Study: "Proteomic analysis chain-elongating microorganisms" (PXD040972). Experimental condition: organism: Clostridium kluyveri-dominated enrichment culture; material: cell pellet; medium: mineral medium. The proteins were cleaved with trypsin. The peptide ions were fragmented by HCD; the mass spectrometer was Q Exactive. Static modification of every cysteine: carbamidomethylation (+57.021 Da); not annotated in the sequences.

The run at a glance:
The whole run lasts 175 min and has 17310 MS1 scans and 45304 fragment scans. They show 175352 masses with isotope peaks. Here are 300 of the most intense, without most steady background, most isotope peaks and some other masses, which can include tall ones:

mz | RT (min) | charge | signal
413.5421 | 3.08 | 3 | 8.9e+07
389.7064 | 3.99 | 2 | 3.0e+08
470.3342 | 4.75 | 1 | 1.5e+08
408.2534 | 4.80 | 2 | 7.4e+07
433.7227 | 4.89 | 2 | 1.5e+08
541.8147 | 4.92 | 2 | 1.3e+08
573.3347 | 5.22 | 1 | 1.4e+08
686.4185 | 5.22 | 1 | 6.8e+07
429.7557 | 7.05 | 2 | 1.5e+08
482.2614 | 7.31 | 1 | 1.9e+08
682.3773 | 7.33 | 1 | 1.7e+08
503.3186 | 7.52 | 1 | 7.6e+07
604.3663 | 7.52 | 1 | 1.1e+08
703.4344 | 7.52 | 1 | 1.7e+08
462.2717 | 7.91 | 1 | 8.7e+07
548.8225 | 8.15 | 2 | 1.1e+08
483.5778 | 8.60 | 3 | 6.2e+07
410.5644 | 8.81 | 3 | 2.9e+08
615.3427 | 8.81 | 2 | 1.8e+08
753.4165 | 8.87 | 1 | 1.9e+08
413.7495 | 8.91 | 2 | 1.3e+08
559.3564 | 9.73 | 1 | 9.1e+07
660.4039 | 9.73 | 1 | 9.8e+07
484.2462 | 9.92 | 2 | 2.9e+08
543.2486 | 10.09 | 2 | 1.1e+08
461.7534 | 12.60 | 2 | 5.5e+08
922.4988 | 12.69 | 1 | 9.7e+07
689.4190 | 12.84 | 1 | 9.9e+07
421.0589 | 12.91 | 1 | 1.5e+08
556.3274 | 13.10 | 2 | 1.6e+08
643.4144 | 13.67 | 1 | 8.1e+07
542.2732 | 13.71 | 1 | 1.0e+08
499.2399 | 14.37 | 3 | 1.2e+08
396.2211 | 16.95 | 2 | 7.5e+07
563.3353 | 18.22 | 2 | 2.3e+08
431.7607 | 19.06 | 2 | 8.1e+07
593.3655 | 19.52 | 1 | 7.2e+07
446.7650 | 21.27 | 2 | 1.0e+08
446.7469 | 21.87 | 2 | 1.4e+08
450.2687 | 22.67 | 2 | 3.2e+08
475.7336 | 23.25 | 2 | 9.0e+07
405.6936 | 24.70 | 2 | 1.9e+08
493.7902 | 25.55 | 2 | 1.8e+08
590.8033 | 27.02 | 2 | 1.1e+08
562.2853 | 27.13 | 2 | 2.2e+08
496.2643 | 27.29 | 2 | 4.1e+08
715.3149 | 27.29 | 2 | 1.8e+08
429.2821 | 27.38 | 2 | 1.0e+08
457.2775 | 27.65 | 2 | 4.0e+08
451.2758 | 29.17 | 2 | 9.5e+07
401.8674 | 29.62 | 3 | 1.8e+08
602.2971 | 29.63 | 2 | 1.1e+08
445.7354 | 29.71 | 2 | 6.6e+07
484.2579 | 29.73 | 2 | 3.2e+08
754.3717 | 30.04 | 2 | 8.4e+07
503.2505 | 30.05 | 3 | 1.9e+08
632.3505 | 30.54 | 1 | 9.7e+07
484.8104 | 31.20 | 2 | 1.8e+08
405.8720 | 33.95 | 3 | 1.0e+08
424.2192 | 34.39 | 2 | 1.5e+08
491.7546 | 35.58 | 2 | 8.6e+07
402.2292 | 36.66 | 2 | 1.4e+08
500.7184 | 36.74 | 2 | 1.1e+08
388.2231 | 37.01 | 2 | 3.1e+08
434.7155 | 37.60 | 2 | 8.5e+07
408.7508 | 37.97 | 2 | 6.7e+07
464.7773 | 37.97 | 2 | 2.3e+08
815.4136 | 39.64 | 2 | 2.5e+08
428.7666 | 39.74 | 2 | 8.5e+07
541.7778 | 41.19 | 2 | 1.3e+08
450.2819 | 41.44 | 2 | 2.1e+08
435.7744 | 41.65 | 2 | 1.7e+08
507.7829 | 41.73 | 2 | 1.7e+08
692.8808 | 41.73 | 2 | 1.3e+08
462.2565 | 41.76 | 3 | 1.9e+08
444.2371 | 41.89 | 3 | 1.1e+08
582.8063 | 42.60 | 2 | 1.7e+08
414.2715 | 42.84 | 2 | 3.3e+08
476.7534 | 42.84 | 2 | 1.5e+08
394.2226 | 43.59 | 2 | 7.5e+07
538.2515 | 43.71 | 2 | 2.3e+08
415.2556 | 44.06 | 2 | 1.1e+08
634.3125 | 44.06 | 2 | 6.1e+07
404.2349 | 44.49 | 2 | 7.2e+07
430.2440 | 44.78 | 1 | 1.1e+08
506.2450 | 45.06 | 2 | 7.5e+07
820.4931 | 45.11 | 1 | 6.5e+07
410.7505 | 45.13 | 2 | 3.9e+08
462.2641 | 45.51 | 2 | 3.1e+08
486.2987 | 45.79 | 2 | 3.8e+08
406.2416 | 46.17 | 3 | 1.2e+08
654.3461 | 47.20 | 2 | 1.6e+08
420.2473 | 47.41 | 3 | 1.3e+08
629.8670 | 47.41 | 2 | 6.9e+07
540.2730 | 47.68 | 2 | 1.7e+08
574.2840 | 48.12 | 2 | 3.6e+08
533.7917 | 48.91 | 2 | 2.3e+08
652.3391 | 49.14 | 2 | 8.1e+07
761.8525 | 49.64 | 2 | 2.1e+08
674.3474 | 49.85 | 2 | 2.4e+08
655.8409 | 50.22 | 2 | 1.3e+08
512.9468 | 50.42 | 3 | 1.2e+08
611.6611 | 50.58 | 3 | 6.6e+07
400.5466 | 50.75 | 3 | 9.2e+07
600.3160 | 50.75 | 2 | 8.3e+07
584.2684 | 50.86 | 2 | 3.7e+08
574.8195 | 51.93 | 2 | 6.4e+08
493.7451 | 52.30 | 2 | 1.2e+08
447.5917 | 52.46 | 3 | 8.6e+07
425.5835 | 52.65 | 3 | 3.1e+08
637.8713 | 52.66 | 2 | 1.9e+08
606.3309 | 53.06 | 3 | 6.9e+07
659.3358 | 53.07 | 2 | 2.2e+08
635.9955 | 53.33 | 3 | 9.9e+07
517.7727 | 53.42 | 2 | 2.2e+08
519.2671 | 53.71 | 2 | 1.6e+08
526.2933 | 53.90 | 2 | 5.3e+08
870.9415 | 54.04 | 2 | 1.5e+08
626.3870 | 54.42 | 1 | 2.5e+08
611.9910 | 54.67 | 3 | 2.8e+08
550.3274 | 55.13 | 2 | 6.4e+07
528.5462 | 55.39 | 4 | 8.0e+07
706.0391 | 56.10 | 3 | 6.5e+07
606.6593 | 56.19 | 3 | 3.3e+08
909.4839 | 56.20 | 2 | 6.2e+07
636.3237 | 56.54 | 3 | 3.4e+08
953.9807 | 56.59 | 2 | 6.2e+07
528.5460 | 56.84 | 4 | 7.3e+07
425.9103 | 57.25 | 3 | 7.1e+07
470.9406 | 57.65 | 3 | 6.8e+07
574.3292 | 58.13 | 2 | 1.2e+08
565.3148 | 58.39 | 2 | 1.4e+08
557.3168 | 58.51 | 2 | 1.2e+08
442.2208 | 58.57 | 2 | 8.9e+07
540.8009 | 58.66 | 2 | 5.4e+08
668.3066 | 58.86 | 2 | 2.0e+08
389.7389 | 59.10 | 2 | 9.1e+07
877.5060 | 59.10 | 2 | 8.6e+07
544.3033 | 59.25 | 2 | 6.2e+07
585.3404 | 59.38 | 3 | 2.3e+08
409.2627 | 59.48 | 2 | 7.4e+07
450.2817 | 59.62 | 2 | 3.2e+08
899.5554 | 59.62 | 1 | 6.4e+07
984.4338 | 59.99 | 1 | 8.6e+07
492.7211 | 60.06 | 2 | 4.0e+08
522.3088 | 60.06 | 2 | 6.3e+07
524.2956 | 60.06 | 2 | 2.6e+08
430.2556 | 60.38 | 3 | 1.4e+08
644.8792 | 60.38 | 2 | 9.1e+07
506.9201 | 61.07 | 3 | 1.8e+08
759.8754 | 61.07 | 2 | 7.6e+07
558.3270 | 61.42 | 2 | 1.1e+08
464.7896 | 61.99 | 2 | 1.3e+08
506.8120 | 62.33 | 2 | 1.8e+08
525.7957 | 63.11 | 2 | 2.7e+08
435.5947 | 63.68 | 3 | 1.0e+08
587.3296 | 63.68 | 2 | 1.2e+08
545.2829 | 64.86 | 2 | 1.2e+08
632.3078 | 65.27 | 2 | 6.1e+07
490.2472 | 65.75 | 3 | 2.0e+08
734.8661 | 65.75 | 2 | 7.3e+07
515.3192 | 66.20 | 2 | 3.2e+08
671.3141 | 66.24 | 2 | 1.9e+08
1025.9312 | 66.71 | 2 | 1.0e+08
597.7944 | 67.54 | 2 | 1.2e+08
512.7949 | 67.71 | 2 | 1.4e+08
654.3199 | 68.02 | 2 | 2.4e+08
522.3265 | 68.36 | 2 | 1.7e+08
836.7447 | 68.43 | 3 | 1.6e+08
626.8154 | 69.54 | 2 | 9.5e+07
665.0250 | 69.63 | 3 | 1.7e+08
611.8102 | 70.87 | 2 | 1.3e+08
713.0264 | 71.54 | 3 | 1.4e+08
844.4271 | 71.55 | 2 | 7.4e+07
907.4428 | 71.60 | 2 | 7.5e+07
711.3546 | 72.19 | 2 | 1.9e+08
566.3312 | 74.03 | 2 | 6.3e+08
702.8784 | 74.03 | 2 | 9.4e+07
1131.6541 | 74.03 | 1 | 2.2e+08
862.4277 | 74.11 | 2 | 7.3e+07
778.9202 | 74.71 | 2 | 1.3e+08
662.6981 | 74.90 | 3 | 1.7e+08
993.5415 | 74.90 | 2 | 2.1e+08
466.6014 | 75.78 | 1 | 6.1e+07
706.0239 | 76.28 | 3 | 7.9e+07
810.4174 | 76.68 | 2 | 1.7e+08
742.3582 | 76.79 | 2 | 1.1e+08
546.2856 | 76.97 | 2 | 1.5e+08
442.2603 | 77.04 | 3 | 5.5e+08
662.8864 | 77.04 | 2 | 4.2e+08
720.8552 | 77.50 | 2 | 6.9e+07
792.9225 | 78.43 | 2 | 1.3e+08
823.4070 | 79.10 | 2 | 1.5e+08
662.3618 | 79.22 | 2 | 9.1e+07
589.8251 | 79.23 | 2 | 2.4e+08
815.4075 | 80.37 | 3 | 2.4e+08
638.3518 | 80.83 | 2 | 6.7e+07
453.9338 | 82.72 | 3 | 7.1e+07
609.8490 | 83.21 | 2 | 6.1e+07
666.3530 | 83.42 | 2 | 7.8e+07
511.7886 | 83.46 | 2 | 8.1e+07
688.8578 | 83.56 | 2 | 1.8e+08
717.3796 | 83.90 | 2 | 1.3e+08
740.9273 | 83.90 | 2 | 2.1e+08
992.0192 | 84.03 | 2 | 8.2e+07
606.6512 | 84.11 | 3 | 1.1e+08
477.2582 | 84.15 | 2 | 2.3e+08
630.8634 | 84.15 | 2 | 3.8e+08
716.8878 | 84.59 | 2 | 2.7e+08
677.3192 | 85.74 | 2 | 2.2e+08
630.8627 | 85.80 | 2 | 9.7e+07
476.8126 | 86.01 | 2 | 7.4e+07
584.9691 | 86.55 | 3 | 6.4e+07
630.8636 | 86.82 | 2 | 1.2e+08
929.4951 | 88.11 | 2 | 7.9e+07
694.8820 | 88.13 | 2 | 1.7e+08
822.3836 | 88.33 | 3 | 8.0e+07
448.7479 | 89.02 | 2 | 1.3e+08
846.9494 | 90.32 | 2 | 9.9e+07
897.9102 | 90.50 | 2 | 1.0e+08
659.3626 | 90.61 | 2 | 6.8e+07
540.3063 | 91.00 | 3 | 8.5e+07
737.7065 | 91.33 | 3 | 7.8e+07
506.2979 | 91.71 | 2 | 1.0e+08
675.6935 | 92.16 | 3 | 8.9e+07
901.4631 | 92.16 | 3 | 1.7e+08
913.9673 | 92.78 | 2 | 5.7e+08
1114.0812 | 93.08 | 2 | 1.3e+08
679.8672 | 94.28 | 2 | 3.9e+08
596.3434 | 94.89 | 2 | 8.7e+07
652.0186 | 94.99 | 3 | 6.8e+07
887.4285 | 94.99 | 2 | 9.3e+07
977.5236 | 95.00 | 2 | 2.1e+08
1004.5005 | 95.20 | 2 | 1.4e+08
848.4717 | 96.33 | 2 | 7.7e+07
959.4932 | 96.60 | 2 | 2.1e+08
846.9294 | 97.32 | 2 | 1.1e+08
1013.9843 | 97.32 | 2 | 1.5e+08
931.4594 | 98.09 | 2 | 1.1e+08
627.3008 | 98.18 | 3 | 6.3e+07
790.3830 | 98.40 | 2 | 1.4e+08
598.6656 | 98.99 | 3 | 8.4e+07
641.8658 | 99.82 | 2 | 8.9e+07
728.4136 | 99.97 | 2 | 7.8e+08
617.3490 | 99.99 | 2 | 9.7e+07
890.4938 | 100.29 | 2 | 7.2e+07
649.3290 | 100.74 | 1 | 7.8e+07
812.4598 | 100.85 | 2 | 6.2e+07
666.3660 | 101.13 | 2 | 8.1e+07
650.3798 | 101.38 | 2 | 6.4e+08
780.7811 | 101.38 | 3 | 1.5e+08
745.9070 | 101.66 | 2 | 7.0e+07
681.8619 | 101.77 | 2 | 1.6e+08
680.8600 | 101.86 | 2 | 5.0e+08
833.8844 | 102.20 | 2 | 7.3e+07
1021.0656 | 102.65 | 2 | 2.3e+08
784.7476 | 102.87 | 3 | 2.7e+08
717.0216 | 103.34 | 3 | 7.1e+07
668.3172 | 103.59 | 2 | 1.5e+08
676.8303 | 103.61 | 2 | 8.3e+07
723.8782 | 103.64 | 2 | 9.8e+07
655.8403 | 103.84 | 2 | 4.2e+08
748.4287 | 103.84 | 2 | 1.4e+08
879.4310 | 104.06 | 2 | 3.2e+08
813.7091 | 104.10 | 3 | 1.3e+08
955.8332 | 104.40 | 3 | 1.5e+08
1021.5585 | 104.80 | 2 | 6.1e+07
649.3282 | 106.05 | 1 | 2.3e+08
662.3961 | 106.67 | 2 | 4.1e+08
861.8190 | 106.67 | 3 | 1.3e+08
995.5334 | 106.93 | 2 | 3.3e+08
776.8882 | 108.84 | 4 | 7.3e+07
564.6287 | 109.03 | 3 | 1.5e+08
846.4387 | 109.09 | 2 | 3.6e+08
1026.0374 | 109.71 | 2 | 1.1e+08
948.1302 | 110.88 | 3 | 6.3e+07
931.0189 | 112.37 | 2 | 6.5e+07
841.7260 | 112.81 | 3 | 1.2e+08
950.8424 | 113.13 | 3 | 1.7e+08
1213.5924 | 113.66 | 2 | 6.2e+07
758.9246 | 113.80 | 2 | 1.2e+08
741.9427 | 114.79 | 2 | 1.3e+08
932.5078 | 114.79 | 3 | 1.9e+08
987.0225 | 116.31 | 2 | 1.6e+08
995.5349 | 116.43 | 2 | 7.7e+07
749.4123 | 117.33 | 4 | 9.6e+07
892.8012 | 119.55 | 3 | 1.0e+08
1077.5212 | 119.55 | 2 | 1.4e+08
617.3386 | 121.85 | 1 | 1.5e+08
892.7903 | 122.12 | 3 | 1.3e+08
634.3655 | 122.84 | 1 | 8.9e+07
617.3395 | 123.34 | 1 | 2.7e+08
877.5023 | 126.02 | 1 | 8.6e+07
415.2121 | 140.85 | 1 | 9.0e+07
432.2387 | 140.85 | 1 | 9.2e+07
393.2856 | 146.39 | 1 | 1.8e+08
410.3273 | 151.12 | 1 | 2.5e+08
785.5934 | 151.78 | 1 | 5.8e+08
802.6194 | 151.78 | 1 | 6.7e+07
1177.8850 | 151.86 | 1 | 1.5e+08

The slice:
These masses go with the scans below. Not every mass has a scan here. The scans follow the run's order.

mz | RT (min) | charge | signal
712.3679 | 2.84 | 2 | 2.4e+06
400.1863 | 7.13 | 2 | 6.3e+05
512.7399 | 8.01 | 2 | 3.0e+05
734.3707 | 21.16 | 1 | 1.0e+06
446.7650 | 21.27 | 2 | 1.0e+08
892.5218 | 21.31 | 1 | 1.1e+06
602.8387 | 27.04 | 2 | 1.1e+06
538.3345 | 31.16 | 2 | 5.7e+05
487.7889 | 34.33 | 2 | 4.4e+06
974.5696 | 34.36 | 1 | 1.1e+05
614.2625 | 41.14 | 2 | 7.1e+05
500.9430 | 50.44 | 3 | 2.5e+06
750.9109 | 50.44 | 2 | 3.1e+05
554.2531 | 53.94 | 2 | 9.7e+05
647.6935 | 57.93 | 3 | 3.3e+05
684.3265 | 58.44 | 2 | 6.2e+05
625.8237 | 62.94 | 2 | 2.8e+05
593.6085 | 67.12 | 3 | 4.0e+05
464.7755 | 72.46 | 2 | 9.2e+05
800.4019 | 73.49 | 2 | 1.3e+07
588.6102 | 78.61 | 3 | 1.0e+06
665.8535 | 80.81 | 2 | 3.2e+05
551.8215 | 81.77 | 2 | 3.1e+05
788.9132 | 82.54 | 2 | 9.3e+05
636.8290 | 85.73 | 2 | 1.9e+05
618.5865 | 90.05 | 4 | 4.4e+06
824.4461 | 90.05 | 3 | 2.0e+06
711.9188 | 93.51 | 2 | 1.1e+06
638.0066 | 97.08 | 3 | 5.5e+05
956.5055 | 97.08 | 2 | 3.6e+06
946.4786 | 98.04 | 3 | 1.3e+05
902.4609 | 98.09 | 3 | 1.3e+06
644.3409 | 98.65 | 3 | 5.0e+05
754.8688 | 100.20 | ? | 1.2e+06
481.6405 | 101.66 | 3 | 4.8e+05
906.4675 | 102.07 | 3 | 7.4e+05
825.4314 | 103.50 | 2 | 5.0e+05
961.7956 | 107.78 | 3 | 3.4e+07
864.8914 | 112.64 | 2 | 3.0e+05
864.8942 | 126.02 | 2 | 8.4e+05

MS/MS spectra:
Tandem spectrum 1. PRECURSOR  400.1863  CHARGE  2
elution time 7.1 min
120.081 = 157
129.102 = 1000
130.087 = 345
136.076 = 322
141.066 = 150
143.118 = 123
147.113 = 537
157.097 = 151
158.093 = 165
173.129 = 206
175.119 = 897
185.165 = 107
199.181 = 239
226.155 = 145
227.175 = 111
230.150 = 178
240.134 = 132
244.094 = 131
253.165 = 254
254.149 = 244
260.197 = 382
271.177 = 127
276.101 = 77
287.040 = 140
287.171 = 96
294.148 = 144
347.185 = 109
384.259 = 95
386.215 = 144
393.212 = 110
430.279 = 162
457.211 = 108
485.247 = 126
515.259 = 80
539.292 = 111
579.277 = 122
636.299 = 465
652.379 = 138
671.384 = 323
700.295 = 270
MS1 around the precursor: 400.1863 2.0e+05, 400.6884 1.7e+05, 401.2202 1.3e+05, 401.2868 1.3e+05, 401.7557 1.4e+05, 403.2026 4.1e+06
Suggested sequence: VGADYM(ox)K, probability 0.98
Peak annotations:
ion	m/z
y1	147.113
y2	294.148
y3	457.211
y6	700.295
b2	157.097
y1-NH3	130.087
y2-CH4SO	230.150
y3-CH4SO	393.212
y5-CH4SO	579.277
y6-CH4SO	636.299
a2	129.102
internal-GAD	244.094
immonium Y	136.076

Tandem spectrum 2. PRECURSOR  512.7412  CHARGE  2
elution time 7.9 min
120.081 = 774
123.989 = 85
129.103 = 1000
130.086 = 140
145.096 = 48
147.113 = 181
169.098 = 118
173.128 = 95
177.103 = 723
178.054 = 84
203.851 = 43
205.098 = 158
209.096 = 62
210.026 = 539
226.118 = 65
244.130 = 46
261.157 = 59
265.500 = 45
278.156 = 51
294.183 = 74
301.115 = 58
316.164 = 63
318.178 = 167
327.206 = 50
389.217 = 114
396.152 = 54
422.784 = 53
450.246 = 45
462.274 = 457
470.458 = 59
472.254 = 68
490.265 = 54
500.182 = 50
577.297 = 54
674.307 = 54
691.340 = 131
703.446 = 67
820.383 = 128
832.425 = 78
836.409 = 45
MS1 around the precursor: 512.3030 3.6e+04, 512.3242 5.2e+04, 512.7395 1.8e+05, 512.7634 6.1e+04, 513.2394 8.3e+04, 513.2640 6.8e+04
Suggested sequence: GFENSTAGNK, probability 0.90
Peak annotations:
ion	m/z
y1	147.113
y2	261.157
y3	318.178
y4	389.217
y5	490.265
y6	577.297
y7	691.340
y8	820.383
b2	205.098
y1-H2O	129.103
y1-NH3	130.086
y2-NH3	244.130
y5-H2O	472.254
y7-NH3	674.307
a2	177.103
immonium F	120.081

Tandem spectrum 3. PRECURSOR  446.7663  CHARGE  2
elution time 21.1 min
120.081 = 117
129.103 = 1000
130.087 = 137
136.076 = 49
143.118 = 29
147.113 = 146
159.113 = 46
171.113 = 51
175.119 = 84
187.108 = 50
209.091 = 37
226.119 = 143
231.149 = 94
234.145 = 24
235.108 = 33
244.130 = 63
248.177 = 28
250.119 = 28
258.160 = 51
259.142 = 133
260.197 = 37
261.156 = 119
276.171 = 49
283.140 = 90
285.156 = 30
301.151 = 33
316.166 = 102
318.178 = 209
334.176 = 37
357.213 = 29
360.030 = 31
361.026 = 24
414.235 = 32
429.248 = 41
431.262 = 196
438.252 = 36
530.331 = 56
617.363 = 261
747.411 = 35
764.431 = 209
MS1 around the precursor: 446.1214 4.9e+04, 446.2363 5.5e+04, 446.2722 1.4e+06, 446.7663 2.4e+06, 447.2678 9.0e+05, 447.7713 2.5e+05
Suggested sequence: KFSVLGNK, probability 0.99
Peak annotations:
ion	m/z
y1	147.113
y2	261.156
y3	318.178
y4	431.262
y5	530.331
y6	617.363
y7	764.431
b2	276.171
y1-H2O	129.103
y1-NH3	130.087
y2-NH3	244.130
y3-NH3	301.151
y4-NH3	414.235
y7-NH3	747.411
b2-H2O	258.160
b2-NH3	259.142
a2	248.177
prec-NH3++	438.252
internal-LG-CO	143.118
internal-SV-CO	159.113
internal-LG	171.113
internal-SV	187.108
internal-FS	235.108
internal-LGN	285.156
internal-FSV-H2O	316.166
internal-FSV	334.176
internal-SVLG	357.213
immonium F	120.081

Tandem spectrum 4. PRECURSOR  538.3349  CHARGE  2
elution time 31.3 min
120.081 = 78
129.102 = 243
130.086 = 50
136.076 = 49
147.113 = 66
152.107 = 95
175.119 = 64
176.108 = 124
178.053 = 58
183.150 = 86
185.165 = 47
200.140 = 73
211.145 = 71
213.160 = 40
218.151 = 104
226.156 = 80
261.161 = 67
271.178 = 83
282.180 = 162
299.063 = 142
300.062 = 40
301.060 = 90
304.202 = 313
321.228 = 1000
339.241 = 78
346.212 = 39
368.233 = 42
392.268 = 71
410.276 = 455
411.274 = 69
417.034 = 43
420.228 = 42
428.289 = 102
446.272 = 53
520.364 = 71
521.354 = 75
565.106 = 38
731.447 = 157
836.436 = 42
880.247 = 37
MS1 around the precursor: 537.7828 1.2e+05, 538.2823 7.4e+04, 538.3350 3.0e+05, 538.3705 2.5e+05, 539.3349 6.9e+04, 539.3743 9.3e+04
Suggested sequence: no confident match

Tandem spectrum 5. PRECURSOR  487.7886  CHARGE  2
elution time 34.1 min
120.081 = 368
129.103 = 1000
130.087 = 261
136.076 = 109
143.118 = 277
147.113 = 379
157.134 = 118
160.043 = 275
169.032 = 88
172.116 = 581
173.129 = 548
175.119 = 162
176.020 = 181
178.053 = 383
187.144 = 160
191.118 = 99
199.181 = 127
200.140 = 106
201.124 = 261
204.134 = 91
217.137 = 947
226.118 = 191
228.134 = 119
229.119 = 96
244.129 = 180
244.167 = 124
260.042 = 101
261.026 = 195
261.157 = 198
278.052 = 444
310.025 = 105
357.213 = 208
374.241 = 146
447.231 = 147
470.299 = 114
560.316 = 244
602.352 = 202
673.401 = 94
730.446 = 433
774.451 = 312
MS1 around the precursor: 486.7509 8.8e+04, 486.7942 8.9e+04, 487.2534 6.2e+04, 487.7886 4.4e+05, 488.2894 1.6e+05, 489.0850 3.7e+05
Suggested sequence: MIKDILNK, probability 0.99
Peak annotations:
ion	m/z
y1	147.113
y2	261.157
y3	374.241
y4++	244.167
y5	602.352
y6	730.446
y1-H2O	129.103
y1-NH3	130.087
y2-NH3	244.129
y3-NH3	357.213
y4-NH3	470.299
a2	217.137

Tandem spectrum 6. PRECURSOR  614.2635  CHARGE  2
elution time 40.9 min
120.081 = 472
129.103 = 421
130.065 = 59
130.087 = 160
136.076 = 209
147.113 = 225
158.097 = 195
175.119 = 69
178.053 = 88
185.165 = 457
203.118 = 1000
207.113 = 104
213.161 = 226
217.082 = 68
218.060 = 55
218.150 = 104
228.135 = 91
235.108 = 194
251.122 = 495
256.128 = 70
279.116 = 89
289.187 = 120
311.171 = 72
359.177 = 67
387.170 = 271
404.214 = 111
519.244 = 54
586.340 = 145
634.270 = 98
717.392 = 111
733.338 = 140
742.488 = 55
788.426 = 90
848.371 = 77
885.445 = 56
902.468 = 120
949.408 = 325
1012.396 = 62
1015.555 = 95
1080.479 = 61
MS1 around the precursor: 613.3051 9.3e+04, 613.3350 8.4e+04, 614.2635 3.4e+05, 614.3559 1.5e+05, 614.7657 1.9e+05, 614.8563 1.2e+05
Suggested sequence: FMTDVDDDAAK, probability 0.99
Peak annotations:
ion	m/z
y1	147.113
y2	218.150
y3	289.187
y4	404.214
y5	519.244
y6	634.270
y7	733.338
y8	848.371
y9	949.408
b2	279.116
y1-H2O	129.103
y1-NH3	130.087
a2	251.122
immonium F	120.081
Another precursor seems to contribute: VIINAGNNATLK (2+), giving b2 213.161, y7 717.392, y8 788.426, y9 902.468, y10 1015.555

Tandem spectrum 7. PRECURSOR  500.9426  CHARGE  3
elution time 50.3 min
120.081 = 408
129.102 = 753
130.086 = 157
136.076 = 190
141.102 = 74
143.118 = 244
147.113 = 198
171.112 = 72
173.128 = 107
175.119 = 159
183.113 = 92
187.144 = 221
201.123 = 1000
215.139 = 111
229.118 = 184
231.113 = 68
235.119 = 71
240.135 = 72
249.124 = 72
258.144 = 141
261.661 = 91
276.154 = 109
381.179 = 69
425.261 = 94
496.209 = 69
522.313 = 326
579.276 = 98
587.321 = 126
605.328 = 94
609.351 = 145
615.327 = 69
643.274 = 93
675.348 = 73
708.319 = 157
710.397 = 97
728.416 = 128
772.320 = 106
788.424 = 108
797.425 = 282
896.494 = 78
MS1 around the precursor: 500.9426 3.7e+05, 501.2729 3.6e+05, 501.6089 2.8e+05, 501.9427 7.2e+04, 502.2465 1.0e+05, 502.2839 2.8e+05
Suggested sequence: KDIFTVSTSPHIR, probability 0.99
Peak annotations:
ion	m/z
y1	175.119
y3	425.261
y4	522.313
y4++	261.661
y5	609.351
y6	710.397
y7	797.425
y8	896.494
b5	605.328
b5-H2O	587.321
immonium F	120.081

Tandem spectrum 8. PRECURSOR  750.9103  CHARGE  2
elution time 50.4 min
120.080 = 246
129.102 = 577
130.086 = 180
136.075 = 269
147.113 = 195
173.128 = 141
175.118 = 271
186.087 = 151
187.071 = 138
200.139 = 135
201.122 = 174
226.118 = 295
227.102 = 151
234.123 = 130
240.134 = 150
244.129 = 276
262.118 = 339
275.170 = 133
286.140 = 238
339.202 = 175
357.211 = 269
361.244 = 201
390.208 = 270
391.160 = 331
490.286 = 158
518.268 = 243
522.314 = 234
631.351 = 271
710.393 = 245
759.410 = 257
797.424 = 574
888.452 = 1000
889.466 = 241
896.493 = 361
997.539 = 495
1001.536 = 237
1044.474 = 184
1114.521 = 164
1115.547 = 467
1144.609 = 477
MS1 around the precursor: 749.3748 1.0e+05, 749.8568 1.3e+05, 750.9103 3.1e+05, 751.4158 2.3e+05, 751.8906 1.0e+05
The same neutral mass as scan 7, at another charge and at about the same time. The peaks in common include that scan's y1, y4, y6, y7 and y8.
Suggested sequence: KDIFTVSTSPHIR, probability 0.99
Peak annotations:
ion	m/z
y1	175.118
y4	522.314
y6	710.393
y7	797.424
y8	896.493
y9	997.539
y10	1144.609
b2	244.129
b3	357.211
y7-H2O++	390.208
b2-H2O	226.118
b2-NH3	227.102
b3-H2O	339.202
internal-TSP	286.140
immonium F	120.080

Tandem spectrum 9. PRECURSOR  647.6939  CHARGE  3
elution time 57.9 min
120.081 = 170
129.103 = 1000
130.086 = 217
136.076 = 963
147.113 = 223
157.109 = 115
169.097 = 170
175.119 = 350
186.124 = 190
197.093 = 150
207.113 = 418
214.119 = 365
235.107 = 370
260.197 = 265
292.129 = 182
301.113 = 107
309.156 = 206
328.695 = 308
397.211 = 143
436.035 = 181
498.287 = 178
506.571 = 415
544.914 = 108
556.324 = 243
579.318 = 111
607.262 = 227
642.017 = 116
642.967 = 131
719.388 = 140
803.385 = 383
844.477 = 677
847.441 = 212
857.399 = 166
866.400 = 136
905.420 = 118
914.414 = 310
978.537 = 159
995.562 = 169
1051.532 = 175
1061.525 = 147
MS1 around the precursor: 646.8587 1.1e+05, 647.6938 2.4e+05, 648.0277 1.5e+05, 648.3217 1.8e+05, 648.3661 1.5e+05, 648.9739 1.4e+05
Suggested sequence: RIGGATYQVPIEVRPER, probability 0.90
Peak annotations:
ion	m/z
y1	175.119
y5++	328.695
y8	995.562
y8++	498.287
b6	556.324
b7	719.388
b8	847.441
y1-H2O	157.109
y8-NH3	978.537
prec-NH3+++	642.017
immonium Y	136.076

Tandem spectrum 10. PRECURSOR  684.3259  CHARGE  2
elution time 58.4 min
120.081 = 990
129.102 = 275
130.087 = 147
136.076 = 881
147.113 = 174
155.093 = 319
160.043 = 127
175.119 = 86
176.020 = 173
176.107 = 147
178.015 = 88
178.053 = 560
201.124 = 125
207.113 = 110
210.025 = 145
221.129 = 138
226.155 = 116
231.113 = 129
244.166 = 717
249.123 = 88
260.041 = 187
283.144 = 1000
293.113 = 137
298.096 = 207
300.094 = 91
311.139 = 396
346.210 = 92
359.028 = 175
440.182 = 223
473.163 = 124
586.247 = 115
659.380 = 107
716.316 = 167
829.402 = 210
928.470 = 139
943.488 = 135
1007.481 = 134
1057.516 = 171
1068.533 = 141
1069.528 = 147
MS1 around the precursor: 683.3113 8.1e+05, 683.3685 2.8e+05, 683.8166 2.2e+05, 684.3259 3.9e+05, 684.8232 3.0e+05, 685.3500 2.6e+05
Suggested sequence: FYEVLNENDPK, probability 0.99
Peak annotations:
ion	m/z
y1	147.113
y2	244.166
y6	716.316
y7	829.402
y8	928.470
y9	1057.516
b2	311.139
b3	440.182
y1-H2O	129.102
y1-NH3	130.087
y2-H2O	226.155
a2	283.144
internal-YE	293.113
internal-NEND	473.163
immonium F	120.081
immonium Y	136.076

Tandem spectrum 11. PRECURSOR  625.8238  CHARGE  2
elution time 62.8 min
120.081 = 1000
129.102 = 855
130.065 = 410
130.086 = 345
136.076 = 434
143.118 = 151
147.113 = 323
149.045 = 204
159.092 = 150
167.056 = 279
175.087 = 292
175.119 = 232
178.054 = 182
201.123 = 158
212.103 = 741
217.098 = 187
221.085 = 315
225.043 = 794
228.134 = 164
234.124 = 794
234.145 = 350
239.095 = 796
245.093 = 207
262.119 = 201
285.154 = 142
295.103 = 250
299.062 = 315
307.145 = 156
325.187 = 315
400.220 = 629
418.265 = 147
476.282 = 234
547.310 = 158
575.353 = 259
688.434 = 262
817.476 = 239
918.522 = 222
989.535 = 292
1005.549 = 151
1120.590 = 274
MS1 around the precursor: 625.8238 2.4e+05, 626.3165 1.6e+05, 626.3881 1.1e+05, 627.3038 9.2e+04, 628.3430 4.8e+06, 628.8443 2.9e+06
Suggested sequence: MNSTELVTISR, probability 0.90
Peak annotations:
ion	m/z
y1	175.119
y4	476.282
y5	575.353
y6	688.434
y7	817.476
y8	918.522
y9	1005.549

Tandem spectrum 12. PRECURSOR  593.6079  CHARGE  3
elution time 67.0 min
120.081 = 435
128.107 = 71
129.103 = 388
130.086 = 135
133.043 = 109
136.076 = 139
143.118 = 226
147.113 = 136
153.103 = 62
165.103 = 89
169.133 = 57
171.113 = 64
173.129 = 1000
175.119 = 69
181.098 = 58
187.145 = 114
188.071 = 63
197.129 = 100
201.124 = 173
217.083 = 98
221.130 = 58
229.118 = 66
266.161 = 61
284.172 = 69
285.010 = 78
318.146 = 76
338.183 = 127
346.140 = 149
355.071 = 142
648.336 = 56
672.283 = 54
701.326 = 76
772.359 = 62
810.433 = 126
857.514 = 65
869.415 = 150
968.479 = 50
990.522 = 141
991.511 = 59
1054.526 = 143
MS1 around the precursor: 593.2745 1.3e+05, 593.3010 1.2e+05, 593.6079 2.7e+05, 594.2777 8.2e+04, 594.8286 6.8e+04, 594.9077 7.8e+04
Suggested sequence: SLDTFCPM(ox)GPCIVHK with an M+1 precursor, probability 0.90
Peak annotations:
ion	m/z
y1	147.113
y2	284.172
y7	810.433
y9	1054.526
b2	201.124
y1-H2O	129.103
y1-NH3	130.086
y2-H2O	266.161
y9-CH4SO	990.522
a2	173.129
internal-DT	217.083
internal-LD	229.118
internal-PM(ox)GPCI	672.283
immonium F	120.081
immonium C(cam)	133.043

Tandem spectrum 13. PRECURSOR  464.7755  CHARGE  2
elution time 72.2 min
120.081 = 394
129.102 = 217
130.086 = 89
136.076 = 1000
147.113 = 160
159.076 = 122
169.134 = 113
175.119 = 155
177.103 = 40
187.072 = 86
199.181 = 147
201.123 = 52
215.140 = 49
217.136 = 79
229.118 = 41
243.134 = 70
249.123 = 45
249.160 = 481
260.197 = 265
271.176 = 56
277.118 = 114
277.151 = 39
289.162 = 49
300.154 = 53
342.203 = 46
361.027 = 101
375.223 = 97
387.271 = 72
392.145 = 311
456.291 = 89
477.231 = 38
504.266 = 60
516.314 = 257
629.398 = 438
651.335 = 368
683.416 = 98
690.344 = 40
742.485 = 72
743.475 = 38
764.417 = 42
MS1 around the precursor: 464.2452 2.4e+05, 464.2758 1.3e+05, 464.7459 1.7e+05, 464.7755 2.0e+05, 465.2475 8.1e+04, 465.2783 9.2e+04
Suggested sequence: DAIIEVLR, probability 0.99
Peak annotations:
ion	m/z
y1	175.119
y3	387.271
y4	516.314
y5	629.398
y6	742.485
b2	187.072
b3	300.154
y2-NH3	271.176
a2	159.076
internal-IEV	342.203

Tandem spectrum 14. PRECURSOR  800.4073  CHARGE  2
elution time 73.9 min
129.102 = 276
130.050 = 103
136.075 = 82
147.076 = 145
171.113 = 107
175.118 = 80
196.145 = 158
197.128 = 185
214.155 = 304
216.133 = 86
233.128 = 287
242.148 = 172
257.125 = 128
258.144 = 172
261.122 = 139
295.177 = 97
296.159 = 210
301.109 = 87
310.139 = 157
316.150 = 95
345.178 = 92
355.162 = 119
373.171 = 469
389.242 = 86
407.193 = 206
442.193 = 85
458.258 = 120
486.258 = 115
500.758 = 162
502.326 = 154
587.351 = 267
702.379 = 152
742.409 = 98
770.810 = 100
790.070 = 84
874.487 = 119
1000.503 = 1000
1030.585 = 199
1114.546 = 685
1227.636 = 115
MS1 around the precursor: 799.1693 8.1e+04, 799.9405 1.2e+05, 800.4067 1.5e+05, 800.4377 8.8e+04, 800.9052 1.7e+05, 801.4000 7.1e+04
Suggested sequence: SDLGINPSNDGEIIR, probability 0.90
Peak annotations:
ion	m/z
y1	175.118
y5	587.351
y6	702.379
y9	1000.503
y9++	500.758
y10	1114.546
y11	1227.636
b3	316.150
b4	373.171
b5	486.258
b4-H2O	355.162
a4	345.178
a5	458.258
internal-LG	171.113

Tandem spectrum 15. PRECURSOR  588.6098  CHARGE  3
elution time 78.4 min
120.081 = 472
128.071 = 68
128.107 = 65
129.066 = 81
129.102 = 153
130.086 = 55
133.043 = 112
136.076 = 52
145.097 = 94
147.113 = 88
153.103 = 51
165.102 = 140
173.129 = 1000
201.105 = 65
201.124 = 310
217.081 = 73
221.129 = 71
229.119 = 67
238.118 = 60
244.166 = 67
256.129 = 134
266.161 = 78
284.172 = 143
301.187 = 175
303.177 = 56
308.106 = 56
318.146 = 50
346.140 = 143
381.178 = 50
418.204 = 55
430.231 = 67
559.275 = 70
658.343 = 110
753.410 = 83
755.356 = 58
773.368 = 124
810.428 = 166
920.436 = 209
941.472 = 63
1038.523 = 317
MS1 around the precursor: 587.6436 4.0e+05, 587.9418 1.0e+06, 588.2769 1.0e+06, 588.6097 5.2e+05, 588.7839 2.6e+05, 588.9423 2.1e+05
Suggested sequence: SLDTFCPMGPCIVHK with an M+2 precursor, probability 0.99
Peak annotations:
ion	m/z
y1	147.113
y2	284.172
y6	753.410
y7	810.428
y8	941.472
y9	1038.523
b2	201.124
y1-H2O	129.102
y1-NH3	130.086
y2-H2O	266.161
a2	173.129
internal-DT	217.081
internal-LD	229.119
internal-FC	308.106
immonium F	120.081
immonium C(cam)	133.043

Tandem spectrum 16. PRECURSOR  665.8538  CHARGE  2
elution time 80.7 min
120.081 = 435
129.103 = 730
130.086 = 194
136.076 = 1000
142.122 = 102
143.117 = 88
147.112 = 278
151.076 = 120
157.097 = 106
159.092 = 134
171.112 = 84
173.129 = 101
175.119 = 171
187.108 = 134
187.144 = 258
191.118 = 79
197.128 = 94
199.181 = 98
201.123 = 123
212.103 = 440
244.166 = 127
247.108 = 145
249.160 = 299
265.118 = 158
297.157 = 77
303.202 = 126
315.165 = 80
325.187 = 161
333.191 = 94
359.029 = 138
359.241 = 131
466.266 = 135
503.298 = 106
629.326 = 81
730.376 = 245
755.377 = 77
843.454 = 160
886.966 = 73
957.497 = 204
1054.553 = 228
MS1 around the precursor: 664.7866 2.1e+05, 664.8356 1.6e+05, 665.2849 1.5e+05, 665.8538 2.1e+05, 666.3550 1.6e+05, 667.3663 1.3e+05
Suggested sequence: IYPNITYYGVK, probability 0.99
Peak annotations:
ion	m/z
y1	147.112
y3	303.202
y4	466.266
y5	629.326
y5++	315.165
y6	730.376
y7	843.454
y8	957.497
y9	1054.553
y1-H2O	129.103
y1-NH3	130.086
a2	249.160
internal-PNI	325.187
immonium Y	136.076

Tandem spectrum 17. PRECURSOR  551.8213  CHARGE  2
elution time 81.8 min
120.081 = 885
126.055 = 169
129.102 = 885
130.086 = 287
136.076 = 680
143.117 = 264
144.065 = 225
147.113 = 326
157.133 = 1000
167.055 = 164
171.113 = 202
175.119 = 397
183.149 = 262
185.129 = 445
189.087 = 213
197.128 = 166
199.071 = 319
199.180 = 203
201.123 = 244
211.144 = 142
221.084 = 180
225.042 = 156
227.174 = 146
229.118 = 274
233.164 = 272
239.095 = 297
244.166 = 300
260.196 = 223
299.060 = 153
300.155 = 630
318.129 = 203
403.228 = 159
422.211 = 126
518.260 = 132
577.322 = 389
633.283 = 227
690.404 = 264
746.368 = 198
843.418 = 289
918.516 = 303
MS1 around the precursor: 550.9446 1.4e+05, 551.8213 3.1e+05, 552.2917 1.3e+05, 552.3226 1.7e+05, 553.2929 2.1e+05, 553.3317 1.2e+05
Suggested sequence: ALDLLSTEIK, probability 0.99
Peak annotations:
ion	m/z
y1	147.113
y2	260.196
y5	577.322
y6	690.404
y8	918.516
b2	185.129
b3	300.155
y1-H2O	129.102
y1-NH3	130.086
a2	157.133
internal-STE	318.129

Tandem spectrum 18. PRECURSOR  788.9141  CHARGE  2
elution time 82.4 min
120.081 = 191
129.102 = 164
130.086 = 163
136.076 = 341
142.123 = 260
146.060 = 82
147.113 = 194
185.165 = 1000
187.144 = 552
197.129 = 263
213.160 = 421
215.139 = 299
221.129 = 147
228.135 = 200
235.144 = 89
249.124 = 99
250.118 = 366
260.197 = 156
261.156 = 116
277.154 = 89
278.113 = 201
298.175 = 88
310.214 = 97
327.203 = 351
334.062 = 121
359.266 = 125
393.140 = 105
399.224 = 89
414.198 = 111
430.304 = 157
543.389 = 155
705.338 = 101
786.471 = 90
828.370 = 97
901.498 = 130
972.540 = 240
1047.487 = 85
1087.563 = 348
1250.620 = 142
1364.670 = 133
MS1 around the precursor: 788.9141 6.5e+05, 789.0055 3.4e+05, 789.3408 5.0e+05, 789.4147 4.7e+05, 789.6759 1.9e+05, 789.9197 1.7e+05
Suggested sequence: VINYDADQDLAVIK, probability 0.99
Peak annotations:
ion	m/z
y1	147.113
y2	260.197
y3	359.266
y4	430.304
y5	543.389
y7	786.471
y8	901.498
y9	972.540
y10	1087.563
y11	1250.620
y12	1364.670
b2	213.160
b3	327.203
y1-H2O	129.102
y1-NH3	130.086
a2	185.165
internal-IN	228.135
internal-NY-CO	250.118
internal-NY	278.113
internal-NYD	393.140
internal-DLAV	399.224
immonium Y	136.076

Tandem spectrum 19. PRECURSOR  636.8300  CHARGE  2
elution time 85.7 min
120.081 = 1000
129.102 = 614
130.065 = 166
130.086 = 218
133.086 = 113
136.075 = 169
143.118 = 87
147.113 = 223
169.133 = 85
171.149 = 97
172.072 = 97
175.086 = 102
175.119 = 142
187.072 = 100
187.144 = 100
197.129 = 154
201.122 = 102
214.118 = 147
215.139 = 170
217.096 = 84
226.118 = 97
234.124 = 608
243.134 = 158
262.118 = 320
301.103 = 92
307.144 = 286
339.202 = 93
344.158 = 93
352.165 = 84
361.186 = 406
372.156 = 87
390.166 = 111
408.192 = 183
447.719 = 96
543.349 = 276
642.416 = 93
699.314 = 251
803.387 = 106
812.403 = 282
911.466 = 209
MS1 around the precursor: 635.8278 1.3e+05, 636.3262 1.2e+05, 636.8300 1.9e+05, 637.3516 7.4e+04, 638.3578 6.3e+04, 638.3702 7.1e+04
Suggested sequence: NFVVIGSFTCK with an M+1 precursor, probability 0.99
Peak annotations:
ion	m/z
y1	147.113
y2	307.144
y3	408.192
y6	699.314
y7	812.403
y8	911.466
b2	262.118
b3	361.186
y1-H2O	129.102
y1-NH3	130.086
y8-NH3++	447.719
b3-NH3	344.158
a2	234.124
immonium F	120.081

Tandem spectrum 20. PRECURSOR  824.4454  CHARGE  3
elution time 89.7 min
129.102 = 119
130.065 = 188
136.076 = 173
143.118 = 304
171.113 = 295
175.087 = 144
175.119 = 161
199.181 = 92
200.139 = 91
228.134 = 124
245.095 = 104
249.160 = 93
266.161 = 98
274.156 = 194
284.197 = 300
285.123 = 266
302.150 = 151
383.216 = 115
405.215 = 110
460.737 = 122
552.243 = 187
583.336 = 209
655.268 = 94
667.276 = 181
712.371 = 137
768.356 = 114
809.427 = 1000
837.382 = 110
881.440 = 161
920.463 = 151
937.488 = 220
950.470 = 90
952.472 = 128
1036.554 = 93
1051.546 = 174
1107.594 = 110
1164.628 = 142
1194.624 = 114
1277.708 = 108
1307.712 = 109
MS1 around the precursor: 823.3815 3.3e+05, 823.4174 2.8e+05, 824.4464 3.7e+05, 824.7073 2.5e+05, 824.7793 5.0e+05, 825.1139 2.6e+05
Suggested sequence: AVIITDSDHVILSAVQPETVAHR, probability 0.99
Peak annotations:
ion	m/z
y1	175.119
y3	383.216
y5	583.336
y6	712.371
y7	809.427
y7++	405.215
y8	937.488
y9	1036.554
y10	1107.594
y11	1194.624
y12	1307.712
b2	171.113
b3	284.197
b9	952.472
b10	1051.546
b11	1164.628
b12	1277.708
y8-NH3	920.463
y8-NH3++	460.737
a2	143.118
internal-VQ-CO	200.139
internal-VQ	228.134

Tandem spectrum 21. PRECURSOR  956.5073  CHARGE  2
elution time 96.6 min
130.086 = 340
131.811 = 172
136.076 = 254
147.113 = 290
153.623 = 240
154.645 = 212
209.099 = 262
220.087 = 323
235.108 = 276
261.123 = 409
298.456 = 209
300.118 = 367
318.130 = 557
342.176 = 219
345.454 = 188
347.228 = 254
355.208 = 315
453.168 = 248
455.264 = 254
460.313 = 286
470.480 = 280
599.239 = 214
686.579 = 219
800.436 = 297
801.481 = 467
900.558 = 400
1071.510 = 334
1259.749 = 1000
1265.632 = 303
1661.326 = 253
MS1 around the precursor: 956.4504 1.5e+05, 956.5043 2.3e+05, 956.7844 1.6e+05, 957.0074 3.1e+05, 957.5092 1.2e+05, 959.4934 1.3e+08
Suggested sequence: TTDFSTPYVVGGQVITVK, probability 0.90
Peak annotations:
ion	m/z
y1	147.113
y3	347.228
y4	460.313
y8	801.481
y9	900.558
y12	1259.749
b3	318.130
y1-NH3	130.086
b3-H2O	300.118
internal-FS	235.108
internal-PY	261.123
internal-VGGQ	342.176
immonium Y	136.076

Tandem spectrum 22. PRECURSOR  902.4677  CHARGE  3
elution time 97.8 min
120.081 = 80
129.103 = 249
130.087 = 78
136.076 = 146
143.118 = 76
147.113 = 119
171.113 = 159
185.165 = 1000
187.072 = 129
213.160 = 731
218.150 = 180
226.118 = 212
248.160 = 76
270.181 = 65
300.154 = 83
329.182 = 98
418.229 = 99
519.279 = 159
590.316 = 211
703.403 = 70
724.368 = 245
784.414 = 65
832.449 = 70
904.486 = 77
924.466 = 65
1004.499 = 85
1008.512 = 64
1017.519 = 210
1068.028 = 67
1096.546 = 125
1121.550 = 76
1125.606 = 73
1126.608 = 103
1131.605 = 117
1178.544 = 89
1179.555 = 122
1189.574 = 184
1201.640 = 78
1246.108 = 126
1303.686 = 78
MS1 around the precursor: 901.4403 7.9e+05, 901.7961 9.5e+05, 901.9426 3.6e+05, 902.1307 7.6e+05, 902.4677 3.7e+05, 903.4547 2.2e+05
Suggested sequence: LVLVSSNYKEEVM(ox)QKLSSYNIDK with an M+2 precursor, probability 0.60
Peak annotations:
ion	m/z
y1	147.113
y18++	1096.546
y20++	1189.574
y21++	1246.108
b2	213.160
y1-H2O	129.103
y1-NH3	130.087
b18-H2O++	1017.519
a2	185.165
immonium Y	136.076

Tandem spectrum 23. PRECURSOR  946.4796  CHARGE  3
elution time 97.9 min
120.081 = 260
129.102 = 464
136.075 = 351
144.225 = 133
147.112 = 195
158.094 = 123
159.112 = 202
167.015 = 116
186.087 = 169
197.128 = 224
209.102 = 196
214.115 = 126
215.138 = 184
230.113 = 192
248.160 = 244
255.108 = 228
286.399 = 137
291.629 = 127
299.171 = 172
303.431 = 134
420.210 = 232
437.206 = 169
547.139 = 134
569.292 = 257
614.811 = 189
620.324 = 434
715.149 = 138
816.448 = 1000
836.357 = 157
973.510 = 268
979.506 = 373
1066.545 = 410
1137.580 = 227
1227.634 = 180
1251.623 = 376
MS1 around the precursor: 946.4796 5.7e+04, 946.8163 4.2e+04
Suggested sequence: KFLNNDLQGQSVEINASYPVSLGDTK, probability 0.90
Peak annotations:
ion	m/z
y1	147.112
y2	248.160
y4	420.210
y6	620.324
y8	816.448
y9	979.506
y10	1066.545
y11	1137.580
y11++	569.292
y12	1251.623
b8	973.510
y1-H2O	129.102
internal-QG-CO	158.094
internal-QG	186.087
internal-PV	197.128
internal-LQG	299.171
immonium F	120.081
immonium Y	136.075

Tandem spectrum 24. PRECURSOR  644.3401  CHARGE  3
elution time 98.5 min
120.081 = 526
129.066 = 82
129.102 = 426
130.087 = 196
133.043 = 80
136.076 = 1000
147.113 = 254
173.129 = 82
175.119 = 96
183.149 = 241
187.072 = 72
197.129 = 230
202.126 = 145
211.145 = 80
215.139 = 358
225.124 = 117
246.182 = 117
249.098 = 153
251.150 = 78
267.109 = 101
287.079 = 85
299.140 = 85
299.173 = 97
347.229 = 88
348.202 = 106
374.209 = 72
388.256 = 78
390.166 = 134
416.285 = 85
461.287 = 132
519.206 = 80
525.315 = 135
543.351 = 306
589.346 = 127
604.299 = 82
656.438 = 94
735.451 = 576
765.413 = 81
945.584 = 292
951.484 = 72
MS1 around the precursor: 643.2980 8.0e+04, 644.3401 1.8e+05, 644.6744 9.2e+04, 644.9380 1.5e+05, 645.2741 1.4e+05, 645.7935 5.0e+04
Suggested sequence: EIGCSIYYPIPLHLQK, probability 0.90
Peak annotations:
ion	m/z
y1	147.113
y3	388.256
y4	525.315
y6	735.451
y8	945.584
y1-H2O	129.102
y1-NH3	130.087
b2-H2O	225.124
a2	215.139
internal-PI-CO	183.149
internal-PI	211.145
internal-LH	251.150
internal-PLH	348.202
internal-YPI	374.209
internal-IPLH	461.287
internal-PLHLQ	589.346
immonium C(cam)	133.043
immonium Y	136.076

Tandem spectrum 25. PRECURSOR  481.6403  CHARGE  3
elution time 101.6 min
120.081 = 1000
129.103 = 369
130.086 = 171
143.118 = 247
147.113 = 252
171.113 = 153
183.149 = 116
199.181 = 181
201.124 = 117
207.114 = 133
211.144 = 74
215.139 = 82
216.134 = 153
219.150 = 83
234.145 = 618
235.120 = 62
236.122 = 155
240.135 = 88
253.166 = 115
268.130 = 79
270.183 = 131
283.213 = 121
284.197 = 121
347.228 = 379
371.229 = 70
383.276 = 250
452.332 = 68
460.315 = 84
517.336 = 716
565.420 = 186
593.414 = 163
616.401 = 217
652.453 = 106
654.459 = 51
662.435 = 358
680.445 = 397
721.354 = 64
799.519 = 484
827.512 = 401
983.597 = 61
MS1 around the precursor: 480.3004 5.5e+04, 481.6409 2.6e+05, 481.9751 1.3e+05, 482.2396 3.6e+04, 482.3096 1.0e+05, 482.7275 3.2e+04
Suggested sequence: LLRPISFVGILSK, probability 0.99
Peak annotations:
ion	m/z
y1	147.113
y2	234.145
y3	347.228
y4	460.315
y5	517.336
y6	616.401
b3	383.276
b5	593.414
b6	680.445
b7	827.512
b9	983.597
y1-H2O	129.103
y1-NH3	130.086
y2-H2O	216.134
b6-H2O	662.435
a2	199.181
a5	565.420
a6	652.453
a7	799.519
internal-GI-CO	143.118
internal-GI	171.113
internal-PI-CO	183.149
internal-IS	201.124
internal-PI	211.144
internal-VGI	270.183
internal-GIL	284.197
internal-GILS	371.229
immonium F	120.081

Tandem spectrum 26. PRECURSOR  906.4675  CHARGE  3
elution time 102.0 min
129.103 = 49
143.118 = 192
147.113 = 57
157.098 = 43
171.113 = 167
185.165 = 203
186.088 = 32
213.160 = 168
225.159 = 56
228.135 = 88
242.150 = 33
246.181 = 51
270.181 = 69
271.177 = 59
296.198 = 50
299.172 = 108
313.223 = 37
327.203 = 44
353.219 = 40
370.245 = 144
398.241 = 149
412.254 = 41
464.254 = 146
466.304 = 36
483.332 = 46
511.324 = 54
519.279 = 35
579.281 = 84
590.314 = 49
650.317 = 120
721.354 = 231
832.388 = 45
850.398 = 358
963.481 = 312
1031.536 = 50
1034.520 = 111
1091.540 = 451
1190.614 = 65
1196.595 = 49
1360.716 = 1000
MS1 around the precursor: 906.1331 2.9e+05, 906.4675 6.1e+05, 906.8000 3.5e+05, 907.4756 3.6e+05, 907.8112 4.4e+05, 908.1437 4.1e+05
Suggested sequence: unknown

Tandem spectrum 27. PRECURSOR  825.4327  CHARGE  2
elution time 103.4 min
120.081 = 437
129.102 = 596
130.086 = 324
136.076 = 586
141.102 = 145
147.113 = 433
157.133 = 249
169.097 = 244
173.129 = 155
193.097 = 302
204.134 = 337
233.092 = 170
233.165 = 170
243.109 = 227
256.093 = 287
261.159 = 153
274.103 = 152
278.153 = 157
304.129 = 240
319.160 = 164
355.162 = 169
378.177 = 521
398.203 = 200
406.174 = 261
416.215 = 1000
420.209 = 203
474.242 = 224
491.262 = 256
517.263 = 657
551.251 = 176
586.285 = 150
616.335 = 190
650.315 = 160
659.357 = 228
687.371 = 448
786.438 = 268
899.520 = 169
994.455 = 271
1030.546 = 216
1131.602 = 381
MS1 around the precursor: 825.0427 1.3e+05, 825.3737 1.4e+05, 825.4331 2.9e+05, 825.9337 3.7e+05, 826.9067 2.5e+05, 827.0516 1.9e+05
Suggested sequence: GYGGAITMLVAVTPDGK, probability 0.99
Peak annotations:
ion	m/z
y1	147.113
y2	204.134
y3	319.160
y4	416.215
y5	517.263
y6	616.335
y7	687.371
y8	786.438
y9	899.520
y10	1030.546
y11	1131.602
b5	406.174
y1-H2O	129.102
y1-NH3	130.086
y4-H2O	398.203
a2	193.097
a5	378.177
immonium Y	136.076

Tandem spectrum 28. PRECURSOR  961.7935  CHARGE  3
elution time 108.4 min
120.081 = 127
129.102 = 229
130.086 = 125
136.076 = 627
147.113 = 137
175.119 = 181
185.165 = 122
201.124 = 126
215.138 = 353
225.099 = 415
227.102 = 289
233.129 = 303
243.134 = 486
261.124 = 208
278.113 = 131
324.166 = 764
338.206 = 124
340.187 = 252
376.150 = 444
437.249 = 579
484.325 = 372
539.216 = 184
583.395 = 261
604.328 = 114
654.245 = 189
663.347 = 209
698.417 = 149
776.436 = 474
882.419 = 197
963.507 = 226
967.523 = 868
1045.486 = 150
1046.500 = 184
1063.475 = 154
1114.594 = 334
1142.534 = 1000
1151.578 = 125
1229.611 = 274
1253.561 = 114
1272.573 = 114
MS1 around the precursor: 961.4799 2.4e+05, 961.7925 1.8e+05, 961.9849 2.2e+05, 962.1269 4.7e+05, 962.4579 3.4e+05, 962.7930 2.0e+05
Suggested sequence: SHVLPELPYDYNALEPYYDEQTVK, probability 0.90
Peak annotations:
ion	m/z
y1	147.113
y5	604.328
y7	882.419
y8	1045.486
y9	1142.534
b2	225.099
b3	324.166
b4	437.249
b6	663.347
b7	776.436
b10	1151.578
y1-H2O	129.102
y1-NH3	130.086
y10-H2O	1253.561
internal-TV	201.124
internal-EL-CO	215.138
internal-PE	227.102
internal-PY-CO	233.129
internal-EL	243.134
internal-PY	261.124
internal-YN	278.113
internal-LPE	340.187
internal-PYD	376.150
internal-PYDY	539.216
immonium Y	136.076

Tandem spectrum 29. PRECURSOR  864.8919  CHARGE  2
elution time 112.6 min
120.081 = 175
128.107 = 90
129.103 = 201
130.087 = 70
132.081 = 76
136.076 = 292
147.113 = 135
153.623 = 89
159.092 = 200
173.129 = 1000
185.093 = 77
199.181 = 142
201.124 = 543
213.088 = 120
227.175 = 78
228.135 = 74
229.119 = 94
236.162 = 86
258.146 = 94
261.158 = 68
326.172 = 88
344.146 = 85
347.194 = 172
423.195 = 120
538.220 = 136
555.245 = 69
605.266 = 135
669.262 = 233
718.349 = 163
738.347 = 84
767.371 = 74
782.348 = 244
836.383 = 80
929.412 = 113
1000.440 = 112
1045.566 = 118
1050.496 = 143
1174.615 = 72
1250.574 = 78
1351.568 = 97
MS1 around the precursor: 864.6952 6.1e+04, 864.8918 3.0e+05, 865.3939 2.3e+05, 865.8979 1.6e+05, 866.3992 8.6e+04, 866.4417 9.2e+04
Suggested sequence: SILDDANAFIMDM(ox)EK, probability 0.99
Peak annotations:
ion	m/z
y1	147.113
y3	423.195
y4	538.220
y5	669.262
y6	782.348
y7	929.412
y8	1000.440
b2	201.124
y1-H2O	129.103
y1-NH3	130.087
y2-H2O	258.146
y5-CH4SO	605.266
y6-CH4SO	718.349
y9-CH4SO	1050.496
a2	173.129
internal-IL-CO	199.181
internal-IL	227.175
internal-LD	229.119
internal-FI	261.158
internal-LDD	344.146
immonium F	120.081

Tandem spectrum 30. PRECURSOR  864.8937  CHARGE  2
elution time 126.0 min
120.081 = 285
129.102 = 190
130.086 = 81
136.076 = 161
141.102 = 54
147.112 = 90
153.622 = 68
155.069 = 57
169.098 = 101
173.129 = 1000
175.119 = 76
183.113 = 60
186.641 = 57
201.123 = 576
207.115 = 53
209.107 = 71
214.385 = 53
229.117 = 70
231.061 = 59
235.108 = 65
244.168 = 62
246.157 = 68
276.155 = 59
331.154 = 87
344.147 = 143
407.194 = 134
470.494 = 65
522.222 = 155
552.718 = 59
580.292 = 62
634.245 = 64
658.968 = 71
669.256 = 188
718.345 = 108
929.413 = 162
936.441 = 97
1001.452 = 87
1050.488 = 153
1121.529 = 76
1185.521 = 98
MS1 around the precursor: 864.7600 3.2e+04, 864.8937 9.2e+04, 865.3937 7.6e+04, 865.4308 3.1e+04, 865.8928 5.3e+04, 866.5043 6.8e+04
The same precursor as scan 29, but 13 min later. A modification may sit on another residue here, which would move the fragments between the two sites. Shared peaks include scan 29's b2, y1, y5 and y7.
Suggested sequence: SILDDANAFIM(ox)DMEK, probability 0.99
Peak annotations:
ion	m/z
y1	147.112
y2	276.155
y3	407.194
y4	522.222
y5	669.256
y7	929.413
y10	1185.521
b2	201.123
y1-H2O	129.102
y1-NH3	130.086
y6-CH4SO	718.345
y9-CH4SO	1050.488
y10-CH4SO	1121.529
b2-H2O	183.113
a2	173.129
internal-LD	229.117
internal-DD	231.061
internal-LDD	344.147
immonium F	120.081

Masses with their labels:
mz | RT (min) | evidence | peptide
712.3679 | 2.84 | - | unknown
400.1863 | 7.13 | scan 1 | VGADYM(ox)K
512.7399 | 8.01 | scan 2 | GFENSTAGNK
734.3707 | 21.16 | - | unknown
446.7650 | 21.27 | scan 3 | KFSVLGNK
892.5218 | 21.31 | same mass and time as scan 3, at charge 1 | KFSVLGNK
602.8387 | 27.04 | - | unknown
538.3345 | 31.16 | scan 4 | unknown
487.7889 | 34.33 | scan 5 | MIKDILNK
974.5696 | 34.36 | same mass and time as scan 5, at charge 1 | MIKDILNK
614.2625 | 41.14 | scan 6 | FMTDVDDDAAK
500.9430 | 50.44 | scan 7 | KDIFTVSTSPHIR
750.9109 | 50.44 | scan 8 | KDIFTVSTSPHIR
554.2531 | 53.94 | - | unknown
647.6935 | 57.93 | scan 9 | RIGGATYQVPIEVRPER
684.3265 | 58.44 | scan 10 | FYEVLNENDPK
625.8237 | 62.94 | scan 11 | MNSTELVTISR
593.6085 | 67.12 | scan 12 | SLDTFCPM(ox)GPCIVHK with an M+1 precursor
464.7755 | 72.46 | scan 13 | DAIIEVLR
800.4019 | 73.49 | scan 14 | SDLGINPSNDGEIIR
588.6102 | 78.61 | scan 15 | SLDTFCPMGPCIVHK with an M+2 precursor
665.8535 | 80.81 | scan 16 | IYPNITYYGVK
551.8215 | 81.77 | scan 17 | ALDLLSTEIK
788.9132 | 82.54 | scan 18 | VINYDADQDLAVIK
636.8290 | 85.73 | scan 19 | NFVVIGSFTCK with an M+1 precursor
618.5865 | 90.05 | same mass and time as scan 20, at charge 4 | AVIITDSDHVILSAVQPETVAHR
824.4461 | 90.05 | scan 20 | AVIITDSDHVILSAVQPETVAHR
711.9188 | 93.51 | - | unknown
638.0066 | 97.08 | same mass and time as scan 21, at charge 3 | TTDFSTPYVVGGQVITVK
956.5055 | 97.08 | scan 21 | TTDFSTPYVVGGQVITVK
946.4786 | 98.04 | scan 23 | KFLNNDLQGQSVEINASYPVSLGDTK
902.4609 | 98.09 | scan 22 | LVLVSSNYKEEVM(ox)QKLSSYNIDK with an M+2 precursor (uncertain)
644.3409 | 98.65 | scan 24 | EIGCSIYYPIPLHLQK
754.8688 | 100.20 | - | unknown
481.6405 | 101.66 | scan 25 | LLRPISFVGILSK
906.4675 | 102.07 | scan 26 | unknown
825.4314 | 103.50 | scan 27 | GYGGAITMLVAVTPDGK
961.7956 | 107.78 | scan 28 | SHVLPELPYDYNALEPYYDEQTVK
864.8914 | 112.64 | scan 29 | SILDDANAFIMDM(ox)EK
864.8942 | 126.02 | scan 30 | SILDDANAFIM(ox)DMEK